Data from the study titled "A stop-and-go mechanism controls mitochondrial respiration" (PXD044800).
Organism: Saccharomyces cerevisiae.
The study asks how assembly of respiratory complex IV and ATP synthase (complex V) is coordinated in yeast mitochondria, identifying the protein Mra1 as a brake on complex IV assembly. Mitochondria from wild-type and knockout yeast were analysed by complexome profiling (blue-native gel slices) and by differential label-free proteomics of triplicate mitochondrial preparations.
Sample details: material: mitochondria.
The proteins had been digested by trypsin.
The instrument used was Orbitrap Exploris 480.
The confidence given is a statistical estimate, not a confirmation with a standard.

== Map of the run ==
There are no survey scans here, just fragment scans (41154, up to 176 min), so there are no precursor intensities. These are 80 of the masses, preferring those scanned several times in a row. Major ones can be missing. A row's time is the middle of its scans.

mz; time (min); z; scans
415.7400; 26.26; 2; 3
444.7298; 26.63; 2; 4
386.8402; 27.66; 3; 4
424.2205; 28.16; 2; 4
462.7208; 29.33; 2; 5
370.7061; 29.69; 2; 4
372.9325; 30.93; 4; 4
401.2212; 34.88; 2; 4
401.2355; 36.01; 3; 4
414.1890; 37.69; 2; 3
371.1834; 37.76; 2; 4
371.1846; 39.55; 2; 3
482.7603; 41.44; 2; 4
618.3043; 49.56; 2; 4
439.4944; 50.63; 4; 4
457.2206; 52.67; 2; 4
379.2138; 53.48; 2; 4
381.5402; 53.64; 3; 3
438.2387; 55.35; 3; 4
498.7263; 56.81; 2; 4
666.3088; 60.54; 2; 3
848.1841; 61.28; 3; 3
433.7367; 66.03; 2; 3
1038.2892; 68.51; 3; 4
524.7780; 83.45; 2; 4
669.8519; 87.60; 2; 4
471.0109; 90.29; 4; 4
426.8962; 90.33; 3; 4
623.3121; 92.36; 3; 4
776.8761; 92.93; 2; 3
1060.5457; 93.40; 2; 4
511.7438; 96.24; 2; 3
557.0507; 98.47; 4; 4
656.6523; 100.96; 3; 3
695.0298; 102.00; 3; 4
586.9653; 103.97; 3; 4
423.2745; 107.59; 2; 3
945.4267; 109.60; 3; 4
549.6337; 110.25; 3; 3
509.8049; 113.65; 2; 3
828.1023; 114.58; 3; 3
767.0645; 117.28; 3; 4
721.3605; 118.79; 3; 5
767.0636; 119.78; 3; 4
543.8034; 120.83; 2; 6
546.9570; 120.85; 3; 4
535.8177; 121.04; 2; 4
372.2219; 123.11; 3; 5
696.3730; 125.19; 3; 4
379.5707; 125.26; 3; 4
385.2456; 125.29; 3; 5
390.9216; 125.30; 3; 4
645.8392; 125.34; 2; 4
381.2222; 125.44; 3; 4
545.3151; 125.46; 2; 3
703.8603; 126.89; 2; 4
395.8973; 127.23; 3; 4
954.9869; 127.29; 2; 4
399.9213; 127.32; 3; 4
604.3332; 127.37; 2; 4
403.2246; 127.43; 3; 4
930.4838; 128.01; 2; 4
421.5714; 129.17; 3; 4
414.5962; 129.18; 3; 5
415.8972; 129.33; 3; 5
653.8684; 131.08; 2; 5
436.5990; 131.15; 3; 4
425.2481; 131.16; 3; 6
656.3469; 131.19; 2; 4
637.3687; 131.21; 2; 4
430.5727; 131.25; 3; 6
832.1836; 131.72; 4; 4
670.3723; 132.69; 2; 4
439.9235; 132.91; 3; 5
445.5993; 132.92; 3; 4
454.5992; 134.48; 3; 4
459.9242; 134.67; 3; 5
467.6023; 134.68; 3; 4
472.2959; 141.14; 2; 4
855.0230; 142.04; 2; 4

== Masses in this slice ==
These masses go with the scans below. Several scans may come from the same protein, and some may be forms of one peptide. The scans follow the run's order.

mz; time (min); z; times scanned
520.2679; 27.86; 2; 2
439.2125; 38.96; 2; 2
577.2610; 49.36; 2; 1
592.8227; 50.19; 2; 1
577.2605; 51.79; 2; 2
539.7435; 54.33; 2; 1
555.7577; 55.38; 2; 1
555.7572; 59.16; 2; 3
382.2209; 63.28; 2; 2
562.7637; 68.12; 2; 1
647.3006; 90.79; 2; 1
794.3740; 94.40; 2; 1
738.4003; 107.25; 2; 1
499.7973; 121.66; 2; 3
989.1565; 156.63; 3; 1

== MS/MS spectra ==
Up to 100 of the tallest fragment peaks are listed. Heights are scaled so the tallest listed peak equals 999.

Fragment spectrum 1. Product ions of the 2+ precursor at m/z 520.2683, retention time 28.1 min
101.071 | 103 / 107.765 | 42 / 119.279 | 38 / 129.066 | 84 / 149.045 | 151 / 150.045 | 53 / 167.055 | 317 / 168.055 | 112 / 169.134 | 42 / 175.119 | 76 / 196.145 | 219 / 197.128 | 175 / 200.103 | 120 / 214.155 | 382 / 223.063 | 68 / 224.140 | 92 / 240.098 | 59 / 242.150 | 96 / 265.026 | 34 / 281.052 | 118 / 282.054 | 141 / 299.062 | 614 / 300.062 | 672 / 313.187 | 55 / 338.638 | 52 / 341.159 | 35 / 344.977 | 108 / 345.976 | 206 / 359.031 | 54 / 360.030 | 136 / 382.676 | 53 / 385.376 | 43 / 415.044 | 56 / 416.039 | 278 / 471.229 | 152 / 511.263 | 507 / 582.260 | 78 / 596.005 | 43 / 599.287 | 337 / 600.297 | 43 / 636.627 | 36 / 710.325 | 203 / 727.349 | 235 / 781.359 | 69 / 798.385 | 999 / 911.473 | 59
Labelled peaks:
101.071	a1
175.119	y1
200.103	internal AQ
214.155	a2
224.140	b2-H2O
242.150	b2
313.187	b3
471.229	y4
511.263	precursor-H2O 2+
582.260	y5-NH3
599.287	y5
710.325	y6-NH3
727.349	y6
781.359	y7-NH3
798.385	y7
911.473	y8
Rank 1: QIAQQD(-h2o)AQR (85%) / other (15%)

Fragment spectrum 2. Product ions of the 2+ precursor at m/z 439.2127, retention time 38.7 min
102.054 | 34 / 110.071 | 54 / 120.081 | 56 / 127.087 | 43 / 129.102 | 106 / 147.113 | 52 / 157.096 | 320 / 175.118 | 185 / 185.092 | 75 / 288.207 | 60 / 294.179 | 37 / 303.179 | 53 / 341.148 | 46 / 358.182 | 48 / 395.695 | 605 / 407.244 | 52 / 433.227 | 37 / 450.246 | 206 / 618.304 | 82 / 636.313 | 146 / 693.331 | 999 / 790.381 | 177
Labelled peaks:
120.081	F immonium
157.096	a2
175.118	y1
185.092	b2
303.179	y2
341.148	internal PGE(cam)
395.695	y6 2+
450.246	y3
618.304	y4-H2O
636.313	y4
693.331	y5
790.381	y6
Rank 1: SPGE(cam)FQR (90%)

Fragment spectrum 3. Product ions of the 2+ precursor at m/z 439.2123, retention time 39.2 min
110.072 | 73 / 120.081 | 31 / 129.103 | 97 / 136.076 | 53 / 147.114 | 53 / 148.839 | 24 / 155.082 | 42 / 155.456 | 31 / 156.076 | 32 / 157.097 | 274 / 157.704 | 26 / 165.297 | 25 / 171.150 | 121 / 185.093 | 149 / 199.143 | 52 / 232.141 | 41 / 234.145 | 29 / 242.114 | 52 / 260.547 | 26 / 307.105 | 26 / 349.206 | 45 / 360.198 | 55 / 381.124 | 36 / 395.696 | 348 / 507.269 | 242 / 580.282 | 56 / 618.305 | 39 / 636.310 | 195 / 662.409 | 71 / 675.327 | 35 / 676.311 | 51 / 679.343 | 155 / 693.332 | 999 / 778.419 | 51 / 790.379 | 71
The same neutral mass and time as scan 2, whose b2, y4, y5, y6 and y6 2+ recur. So it is probably the same peptide, although on its own this scan gives no match.
Labelled peaks: none made
Rank 1: unknown

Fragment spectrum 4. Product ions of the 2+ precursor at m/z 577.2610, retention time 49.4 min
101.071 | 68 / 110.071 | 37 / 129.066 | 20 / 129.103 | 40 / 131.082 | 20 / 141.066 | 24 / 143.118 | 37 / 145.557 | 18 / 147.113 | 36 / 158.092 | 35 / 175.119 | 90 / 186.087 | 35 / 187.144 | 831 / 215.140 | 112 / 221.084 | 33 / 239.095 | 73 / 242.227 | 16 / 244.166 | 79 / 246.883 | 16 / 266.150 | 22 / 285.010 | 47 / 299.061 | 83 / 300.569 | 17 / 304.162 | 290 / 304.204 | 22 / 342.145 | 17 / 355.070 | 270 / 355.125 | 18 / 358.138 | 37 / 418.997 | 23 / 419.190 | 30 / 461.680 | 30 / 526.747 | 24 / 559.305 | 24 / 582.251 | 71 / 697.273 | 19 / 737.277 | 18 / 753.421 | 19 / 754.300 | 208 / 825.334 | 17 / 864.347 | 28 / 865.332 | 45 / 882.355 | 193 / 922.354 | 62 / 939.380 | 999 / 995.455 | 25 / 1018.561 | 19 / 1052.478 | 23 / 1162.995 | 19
Labelled peaks:
101.071	Q immonium
158.092	y1-NH3
175.119	y1
186.087	internal GQ
187.144	a2
215.140	b2
244.166	a3
304.162	y2
358.138	internal GQD(cam)
419.190	y3
461.680	y7-NH3 2+
582.251	y4
737.277	y5-NH3
754.300	y5
864.347	y6-H2O
865.332	y6-NH3
882.355	y6
922.354	y7-NH3
939.380	y7
1052.478	y8
Rank 1: TLGQD(cam)YDER (75%) / other (25%)

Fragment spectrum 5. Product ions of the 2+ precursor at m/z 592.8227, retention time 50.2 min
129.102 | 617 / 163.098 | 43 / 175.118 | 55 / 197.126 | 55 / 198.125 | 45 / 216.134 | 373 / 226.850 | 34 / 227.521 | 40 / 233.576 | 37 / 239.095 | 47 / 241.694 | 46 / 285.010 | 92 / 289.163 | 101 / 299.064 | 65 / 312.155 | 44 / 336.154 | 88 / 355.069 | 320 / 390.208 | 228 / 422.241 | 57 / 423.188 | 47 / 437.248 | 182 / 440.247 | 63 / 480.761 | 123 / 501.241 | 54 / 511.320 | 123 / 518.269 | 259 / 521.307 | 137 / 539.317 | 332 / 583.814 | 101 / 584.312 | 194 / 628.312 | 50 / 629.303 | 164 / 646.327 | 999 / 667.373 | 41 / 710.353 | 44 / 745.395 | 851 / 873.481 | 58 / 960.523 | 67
Labelled peaks:
175.118	y1
197.126	a2
198.125	internal SK-H2O
216.134	internal SK
289.163	y3
312.155	b3
390.208	y4
422.241	b4-H2O
437.248	y8 2+
440.247	b4
480.761	y9 2+
501.241	y5-NH3
511.320	a5
518.269	y5
521.307	b5-H2O
539.317	b5
583.814	precursor-H2O 2+
584.312	precursor-NH3 2+
628.312	y6-H2O
629.303	y6-NH3
646.327	y6
667.373	b6
745.395	y7
873.481	y8
960.523	y9
Rank 1: (pyro)-QLSKVQQTGGR (99%)

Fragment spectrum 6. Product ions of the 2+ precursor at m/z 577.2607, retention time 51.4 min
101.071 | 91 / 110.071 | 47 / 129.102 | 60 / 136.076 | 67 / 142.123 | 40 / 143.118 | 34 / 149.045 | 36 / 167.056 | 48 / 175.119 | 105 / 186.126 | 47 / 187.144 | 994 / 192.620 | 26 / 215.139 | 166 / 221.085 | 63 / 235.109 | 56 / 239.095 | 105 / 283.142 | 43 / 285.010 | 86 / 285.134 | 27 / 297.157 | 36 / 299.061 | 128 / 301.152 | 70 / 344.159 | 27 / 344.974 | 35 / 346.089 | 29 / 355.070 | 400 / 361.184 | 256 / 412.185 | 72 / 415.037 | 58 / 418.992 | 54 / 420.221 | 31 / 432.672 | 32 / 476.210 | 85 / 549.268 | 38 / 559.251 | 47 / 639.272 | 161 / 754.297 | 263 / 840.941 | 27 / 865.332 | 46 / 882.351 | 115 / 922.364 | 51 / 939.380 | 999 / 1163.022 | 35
Labelled peaks:
101.071	Q immonium
136.076	Y immonium
175.119	y1
187.144	a2
215.139	b2
344.159	y2-NH3
361.184	y2
476.210	y3
639.272	y4
754.297	y5
865.332	y6-NH3
882.351	y6
939.380	y7
Rank 1: TLGQDYDE(cam)R (75%) / other (25%)

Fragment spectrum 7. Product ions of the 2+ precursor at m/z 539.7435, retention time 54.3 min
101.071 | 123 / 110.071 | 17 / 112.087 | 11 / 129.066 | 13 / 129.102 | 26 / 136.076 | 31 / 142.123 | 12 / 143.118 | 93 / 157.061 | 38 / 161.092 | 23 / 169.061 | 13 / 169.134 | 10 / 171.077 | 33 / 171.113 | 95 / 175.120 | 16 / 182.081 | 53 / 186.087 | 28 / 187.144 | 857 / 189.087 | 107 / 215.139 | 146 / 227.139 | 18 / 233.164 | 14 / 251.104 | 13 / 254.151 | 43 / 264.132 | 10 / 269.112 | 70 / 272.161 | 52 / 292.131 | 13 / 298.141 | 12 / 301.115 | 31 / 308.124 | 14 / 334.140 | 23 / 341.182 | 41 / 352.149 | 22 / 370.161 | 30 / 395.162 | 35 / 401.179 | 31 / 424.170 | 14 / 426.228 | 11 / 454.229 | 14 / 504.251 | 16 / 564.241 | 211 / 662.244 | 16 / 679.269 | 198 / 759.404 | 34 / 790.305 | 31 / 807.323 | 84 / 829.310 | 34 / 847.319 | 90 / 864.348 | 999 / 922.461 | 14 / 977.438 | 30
Labelled peaks:
101.071	Q immonium
112.087	R-NH3 immonium
136.076	Y immonium
143.118	internal LG-CO
171.113	internal LG
175.120	y1
186.087	internal GQ
187.144	a2
215.139	b2
254.151	b3-H2O
272.161	b3
301.115	internal GQD
395.162	y6-H2O 2+
401.179	y3
564.241	y4
662.244	y5-NH3
679.269	y5
790.305	y6-NH3
807.323	y6
847.319	y7-NH3
864.348	y7
977.438	y8
Rank 1: TLGQDYD(-h2o)ER (60%) / TLGQDYDE(-h2o)R (30%)

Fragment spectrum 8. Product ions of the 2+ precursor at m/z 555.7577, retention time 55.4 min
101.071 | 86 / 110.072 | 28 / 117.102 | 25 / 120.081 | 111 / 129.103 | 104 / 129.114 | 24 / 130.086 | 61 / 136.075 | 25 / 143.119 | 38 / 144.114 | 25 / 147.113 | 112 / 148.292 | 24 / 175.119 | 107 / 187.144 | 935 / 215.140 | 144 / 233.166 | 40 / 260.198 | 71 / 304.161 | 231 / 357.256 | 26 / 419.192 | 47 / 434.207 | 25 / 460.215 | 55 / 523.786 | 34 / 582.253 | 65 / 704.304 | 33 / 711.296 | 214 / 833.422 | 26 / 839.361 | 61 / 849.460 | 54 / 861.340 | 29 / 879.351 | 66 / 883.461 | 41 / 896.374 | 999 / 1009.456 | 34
Labelled peaks: none made
Rank 1: no confident match

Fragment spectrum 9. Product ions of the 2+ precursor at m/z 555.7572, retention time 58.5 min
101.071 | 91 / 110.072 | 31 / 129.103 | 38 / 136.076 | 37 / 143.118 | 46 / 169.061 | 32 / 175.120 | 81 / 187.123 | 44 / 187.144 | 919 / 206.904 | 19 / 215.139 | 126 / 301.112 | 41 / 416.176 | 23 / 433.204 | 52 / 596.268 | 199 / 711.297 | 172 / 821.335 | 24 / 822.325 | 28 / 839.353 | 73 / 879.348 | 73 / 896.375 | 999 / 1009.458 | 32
Labelled peaks: none made
Rank 1: no reliable match

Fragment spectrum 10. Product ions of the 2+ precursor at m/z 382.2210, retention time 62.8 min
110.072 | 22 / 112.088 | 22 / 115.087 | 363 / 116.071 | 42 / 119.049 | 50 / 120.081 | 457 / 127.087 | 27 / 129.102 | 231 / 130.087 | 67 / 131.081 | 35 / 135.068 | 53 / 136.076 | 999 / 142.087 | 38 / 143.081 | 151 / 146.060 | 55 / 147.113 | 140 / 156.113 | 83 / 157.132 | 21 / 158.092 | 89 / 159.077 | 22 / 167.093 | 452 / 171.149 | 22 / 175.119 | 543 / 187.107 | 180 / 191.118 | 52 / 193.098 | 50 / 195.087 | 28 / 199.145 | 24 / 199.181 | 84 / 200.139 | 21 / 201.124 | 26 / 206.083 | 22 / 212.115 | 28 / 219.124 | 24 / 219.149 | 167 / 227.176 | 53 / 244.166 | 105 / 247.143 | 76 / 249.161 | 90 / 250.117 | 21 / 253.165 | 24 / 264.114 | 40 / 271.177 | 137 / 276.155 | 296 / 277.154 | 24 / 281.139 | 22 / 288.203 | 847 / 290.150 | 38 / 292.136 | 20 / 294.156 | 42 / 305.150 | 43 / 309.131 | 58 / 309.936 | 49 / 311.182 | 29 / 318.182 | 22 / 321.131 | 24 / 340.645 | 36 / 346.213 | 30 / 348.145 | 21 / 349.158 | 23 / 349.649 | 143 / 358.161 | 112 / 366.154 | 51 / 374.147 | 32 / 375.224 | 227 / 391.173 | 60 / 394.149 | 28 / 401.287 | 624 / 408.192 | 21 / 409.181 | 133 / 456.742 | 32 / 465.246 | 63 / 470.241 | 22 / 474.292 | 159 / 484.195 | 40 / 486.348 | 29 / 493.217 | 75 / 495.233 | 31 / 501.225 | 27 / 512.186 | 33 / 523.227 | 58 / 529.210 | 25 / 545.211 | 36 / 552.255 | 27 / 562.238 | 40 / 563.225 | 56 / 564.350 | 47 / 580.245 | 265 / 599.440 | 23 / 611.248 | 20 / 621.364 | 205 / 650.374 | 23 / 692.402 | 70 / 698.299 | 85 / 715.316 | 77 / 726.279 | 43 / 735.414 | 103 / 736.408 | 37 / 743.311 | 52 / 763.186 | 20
Labelled peaks: none made
Rank 1: unidentified

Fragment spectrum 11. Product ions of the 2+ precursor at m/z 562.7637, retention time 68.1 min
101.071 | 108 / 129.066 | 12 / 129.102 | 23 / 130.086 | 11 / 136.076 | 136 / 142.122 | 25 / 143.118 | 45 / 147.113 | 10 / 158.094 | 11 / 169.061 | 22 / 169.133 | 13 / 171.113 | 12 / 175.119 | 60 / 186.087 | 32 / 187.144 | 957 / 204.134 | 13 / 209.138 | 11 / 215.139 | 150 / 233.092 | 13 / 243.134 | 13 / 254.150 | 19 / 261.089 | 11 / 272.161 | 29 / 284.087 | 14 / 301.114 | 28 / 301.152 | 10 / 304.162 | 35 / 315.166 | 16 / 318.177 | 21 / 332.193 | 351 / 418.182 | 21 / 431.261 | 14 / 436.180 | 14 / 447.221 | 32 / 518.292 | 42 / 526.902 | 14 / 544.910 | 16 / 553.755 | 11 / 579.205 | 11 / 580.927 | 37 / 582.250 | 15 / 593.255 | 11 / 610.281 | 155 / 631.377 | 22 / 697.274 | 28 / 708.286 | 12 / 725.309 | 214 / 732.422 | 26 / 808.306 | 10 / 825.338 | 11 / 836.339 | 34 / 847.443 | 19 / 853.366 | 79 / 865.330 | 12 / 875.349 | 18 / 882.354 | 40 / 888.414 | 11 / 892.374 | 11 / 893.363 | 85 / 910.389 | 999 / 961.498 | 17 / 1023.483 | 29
Labelled peaks: none made
Rank 1: unknown

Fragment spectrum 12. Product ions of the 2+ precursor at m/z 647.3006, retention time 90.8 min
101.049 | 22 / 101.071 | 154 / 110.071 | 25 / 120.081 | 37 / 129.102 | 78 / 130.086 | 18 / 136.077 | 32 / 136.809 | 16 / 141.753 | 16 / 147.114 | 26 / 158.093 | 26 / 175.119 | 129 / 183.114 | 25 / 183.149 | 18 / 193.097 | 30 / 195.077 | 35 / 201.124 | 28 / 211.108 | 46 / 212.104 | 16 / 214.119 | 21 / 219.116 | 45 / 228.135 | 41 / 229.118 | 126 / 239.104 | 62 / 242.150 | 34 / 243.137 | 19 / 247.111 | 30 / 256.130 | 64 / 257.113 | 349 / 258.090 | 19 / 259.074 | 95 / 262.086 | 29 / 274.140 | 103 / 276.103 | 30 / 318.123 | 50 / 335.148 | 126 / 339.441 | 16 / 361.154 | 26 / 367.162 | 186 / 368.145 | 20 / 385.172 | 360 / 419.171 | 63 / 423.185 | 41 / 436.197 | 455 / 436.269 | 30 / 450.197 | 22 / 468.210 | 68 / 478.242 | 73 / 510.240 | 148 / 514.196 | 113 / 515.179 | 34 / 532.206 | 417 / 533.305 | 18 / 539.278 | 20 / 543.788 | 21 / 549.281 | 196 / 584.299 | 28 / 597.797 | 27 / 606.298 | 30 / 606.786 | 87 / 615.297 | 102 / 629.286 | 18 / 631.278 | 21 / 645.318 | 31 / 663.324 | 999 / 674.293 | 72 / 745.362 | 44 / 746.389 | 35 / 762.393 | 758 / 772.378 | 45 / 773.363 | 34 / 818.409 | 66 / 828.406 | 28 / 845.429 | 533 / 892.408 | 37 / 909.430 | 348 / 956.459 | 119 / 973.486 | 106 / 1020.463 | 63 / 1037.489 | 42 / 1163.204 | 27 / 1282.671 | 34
Labelled peaks:
101.071	Q immonium
158.093	y1-NH3
175.119	y1
214.119	internal VN
219.116	internal M(ox)V-CO
228.135	internal NI
229.118	a2
239.104	b2-H2O
242.150	internal LQ
247.111	internal M(ox)V
257.113	b2
262.086	internal TC(cam)
276.103	internal QM(ox)
318.123	y2-NH3
335.148	y2
361.154	internal M(ox)VN
367.162	b3-H2O
368.145	b3-NH3
385.172	b3
419.171	y3-NH3
436.197	y3
468.210	b4-CH4SO
510.240	y8-H2O 2+
514.196	b4-H2O
515.179	b4-NH3
532.206	b4
549.281	y4
615.297	precursor-CH4SO 2+
631.278	b5
645.318	y5-H2O
663.324	y5
745.362	y6-NH3
762.393	y6
845.429	y7-CH4SO
892.408	y7-NH3
909.430	y7
973.486	y8-CH4SO
1020.463	y8-NH3
1037.489	y8
Rank 1: (fo)-DLQM(ox)VNITC(cam)R (75%) / other (25%)

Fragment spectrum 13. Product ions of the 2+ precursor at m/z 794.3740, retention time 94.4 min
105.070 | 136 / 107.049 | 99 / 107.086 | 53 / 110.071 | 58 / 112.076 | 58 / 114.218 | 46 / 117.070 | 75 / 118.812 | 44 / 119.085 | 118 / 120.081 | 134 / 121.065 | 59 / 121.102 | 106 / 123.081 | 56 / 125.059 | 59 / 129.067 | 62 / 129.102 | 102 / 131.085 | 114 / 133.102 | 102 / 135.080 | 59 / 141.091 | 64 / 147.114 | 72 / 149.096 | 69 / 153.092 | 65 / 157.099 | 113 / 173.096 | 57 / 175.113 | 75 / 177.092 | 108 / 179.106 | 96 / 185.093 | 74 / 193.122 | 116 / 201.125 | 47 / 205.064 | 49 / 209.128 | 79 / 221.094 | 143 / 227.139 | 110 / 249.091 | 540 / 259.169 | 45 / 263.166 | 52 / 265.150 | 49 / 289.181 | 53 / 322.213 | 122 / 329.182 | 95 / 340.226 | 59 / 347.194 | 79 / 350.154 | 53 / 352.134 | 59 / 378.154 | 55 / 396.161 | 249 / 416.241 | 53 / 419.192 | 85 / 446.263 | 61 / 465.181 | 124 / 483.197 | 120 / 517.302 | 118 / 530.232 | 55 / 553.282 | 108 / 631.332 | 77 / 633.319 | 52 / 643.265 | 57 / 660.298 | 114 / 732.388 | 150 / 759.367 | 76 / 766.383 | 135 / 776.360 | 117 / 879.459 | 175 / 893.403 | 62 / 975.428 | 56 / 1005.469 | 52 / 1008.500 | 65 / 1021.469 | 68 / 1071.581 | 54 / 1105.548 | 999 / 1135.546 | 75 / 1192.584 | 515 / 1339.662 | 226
Labelled peaks:
120.081	F immonium
129.102	y1-H2O
147.114	y1
185.093	b2-CH4SO
201.125	y2-NH3
221.094	a2
249.091	b2
329.182	y3-H2O
347.194	y3
378.154	b3-H2O
396.161	b3
419.192	b4-CH4SO
446.263	y4
465.181	b4-H2O
483.197	b4
517.302	y5
553.282	y10 2+
631.332	y6
660.298	internal PEFTNA
732.388	y7
879.459	y8
893.403	b8-CH4SO
1008.500	y9
1105.548	y10
1192.584	y11
1339.662	y12
Rank 1: M(ox)TFSPEFTNAVEAK (99%)

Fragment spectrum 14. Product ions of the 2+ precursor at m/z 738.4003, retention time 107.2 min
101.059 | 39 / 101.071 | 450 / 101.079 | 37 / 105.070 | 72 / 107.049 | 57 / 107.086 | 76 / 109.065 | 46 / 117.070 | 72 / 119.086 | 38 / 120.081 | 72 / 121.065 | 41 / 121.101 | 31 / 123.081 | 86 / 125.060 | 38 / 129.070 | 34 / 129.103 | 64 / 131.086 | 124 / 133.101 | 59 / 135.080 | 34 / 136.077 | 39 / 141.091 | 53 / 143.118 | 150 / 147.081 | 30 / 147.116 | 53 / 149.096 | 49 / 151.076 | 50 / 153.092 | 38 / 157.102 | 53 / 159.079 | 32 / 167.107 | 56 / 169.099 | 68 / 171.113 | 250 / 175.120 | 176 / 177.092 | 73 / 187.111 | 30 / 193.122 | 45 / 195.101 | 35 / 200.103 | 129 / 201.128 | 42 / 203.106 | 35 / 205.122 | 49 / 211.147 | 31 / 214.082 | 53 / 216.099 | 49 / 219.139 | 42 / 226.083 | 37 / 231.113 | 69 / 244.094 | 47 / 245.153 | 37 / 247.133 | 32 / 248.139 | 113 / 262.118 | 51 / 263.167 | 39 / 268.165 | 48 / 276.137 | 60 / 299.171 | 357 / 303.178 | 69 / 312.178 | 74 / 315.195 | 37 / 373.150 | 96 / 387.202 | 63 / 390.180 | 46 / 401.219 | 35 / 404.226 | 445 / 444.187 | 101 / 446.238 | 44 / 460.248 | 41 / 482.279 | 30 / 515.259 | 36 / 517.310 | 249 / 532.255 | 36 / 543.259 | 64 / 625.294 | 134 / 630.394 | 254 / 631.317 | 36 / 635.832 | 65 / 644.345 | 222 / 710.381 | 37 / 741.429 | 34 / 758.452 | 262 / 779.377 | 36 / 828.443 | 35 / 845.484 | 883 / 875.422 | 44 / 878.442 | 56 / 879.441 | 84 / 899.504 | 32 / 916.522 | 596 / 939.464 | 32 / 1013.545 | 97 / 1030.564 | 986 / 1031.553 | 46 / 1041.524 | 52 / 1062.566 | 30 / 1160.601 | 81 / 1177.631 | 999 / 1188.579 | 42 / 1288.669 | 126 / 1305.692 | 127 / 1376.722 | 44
Labelled peaks:
101.071	Q immonium
120.081	F immonium
143.118	a2
171.113	b2
175.120	y1
200.103	internal AQ
216.099	internal SQ
262.118	internal FN
299.171	b3
303.178	y2
387.202	y3-NH3
390.180	internal QFN
404.226	y3
446.238	b4
517.310	y4
543.259	b5-NH3
630.394	y5
631.317	b6
644.345	y11-H2O 2+
741.429	y6-NH3
758.452	y6
845.484	y7
916.522	y8
1013.545	y9-NH3
1030.564	y9
1160.601	y10-NH3
1177.631	y10
1288.669	y11-NH3
1305.692	y11
1376.722	y12
Rank 1: VAQFNASQLITQR (99%)

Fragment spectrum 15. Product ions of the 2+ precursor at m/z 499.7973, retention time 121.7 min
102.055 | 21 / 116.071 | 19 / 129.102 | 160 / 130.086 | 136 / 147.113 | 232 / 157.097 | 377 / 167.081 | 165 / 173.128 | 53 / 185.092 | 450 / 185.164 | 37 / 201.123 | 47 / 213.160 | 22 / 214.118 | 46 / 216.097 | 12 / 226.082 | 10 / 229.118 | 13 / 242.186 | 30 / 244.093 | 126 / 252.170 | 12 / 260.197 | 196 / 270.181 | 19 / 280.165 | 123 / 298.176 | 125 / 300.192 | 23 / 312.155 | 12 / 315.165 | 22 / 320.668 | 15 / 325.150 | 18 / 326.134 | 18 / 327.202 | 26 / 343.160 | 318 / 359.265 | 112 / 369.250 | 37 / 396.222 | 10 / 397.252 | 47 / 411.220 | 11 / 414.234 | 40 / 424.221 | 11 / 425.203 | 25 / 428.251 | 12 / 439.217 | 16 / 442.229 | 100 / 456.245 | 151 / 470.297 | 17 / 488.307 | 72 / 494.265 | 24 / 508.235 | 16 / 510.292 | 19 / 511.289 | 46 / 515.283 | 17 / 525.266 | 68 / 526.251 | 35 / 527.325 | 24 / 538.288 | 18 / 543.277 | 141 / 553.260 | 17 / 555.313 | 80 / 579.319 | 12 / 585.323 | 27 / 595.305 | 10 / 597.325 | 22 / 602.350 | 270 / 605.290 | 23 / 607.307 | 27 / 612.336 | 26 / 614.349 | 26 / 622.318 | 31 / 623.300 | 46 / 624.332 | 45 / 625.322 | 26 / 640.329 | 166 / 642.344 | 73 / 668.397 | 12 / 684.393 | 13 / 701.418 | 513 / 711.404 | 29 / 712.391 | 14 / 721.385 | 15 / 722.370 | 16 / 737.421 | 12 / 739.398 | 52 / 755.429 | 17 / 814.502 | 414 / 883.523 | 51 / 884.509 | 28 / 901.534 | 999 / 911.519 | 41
Labelled peaks:
102.055	E immonium
129.102	y1-H2O
130.086	y1-NH3
147.113	y1
157.097	a2
167.081	b2-H2O
173.128	internal SI-CO
185.092	b2
185.164	internal IV-CO
201.123	internal SI
213.160	internal IV
214.118	internal VN
216.097	internal NE-CO
226.082	internal NE-H2O
229.118	internal EV
242.186	y2-H2O
244.093	internal NE
260.197	y2
270.181	a3
280.165	b3-H2O
298.176	b3
300.192	internal SIV
325.150	internal VNE-H2O
327.202	internal IVN
343.160	internal VNE
359.265	y3
414.234	internal SIVN
442.229	internal VNEV
456.245	internal IVNE
470.297	y4-H2O
488.307	y4
494.265	b5-NH3
511.289	b5
585.323	y5-NH3
602.350	y5
612.336	a6
622.318	b6-H2O
623.300	b6-NH3
640.329	b6
684.393	y6-NH3
701.418	y6
711.404	a7
721.385	b7-H2O
722.370	b7-NH3
739.398	b7
814.502	y7
883.523	y8-H2O
884.509	y8-NH3
901.534	y8
Rank 1: PSIVNEVLK (99%)

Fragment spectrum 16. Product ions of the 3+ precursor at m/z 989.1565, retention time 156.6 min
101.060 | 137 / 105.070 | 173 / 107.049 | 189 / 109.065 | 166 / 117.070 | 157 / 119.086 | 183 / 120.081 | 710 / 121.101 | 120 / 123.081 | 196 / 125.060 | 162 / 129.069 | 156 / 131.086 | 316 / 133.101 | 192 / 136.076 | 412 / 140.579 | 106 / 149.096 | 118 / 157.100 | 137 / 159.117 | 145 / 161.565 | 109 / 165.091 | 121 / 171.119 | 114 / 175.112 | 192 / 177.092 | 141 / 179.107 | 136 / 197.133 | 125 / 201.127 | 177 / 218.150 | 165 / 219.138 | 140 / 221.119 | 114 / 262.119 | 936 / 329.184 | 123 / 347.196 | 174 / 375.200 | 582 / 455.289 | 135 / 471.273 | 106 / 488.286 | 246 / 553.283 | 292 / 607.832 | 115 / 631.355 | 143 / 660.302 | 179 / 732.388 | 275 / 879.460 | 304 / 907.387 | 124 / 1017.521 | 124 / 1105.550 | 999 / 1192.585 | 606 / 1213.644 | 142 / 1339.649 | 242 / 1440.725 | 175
Relative to scan 13, the neutral mass is about 1377.71 Da heavier. The peaks in common include that scan's y3, y7, y8, y10, y10 2+, y11 and y12.
Labelled peaks:
120.081	F immonium
136.076	Y immonium
201.127	y2-NH3
218.150	y2
262.119	b2
329.184	y3-H2O
347.196	y3
375.200	b3
455.289	internal ILLD
488.286	b4
553.283	y10 2+
660.302	internal PEFTNA
732.388	y7
879.460	y8
1017.521	b9
1105.550	y10
1192.585	y11
1213.644	b11-H2O
1339.649	y12
1440.725	y13
Rank 1: FNILLDDVSITYMTFSPEFTNAVEAK (90%)

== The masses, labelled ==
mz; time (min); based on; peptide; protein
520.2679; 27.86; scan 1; QIAQQD(-h2o)AQR; PHB2
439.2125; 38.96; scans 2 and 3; SPGE(cam)FQR; PHB2
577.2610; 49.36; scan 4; TLGQD(cam)YDER (uncertain); PHB2, if the peptide is right
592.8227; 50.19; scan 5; (pyro)-QLSKVQQTGGR; PHB2
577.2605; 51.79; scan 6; TLGQDYDE(cam)R (uncertain); PHB2, if the peptide is right
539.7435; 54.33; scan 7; TLGQDYD(-h2o)ER (site uncertain); PHB2
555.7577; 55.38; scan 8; unlabelled; -
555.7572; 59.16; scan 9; unlabelled; -
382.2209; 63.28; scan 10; unlabelled; -
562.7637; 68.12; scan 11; unlabelled; -
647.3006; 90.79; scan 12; (fo)-DLQM(ox)VNITC(cam)R (uncertain); PHB2, if the peptide is right
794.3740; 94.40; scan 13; M(ox)TFSPEFTNAVEAK; PHB2
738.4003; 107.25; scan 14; VAQFNASQLITQR; PHB2
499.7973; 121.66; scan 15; PSIVNEVLK; PHB2
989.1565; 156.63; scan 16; FNILLDDVSITYMTFSPEFTNAVEAK; PHB2

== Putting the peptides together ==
- Scans 1, 2, 5, 7, 13, 14, 15 and 16: 8 peptides of Prohibitin-2 (PHB2, P50085). These scans cover residues 4-10, 18-28, 140-148, 151-159, 162-174 and 192-226 of its 310 residues. Scans 4, 6 and 12 may belong here too.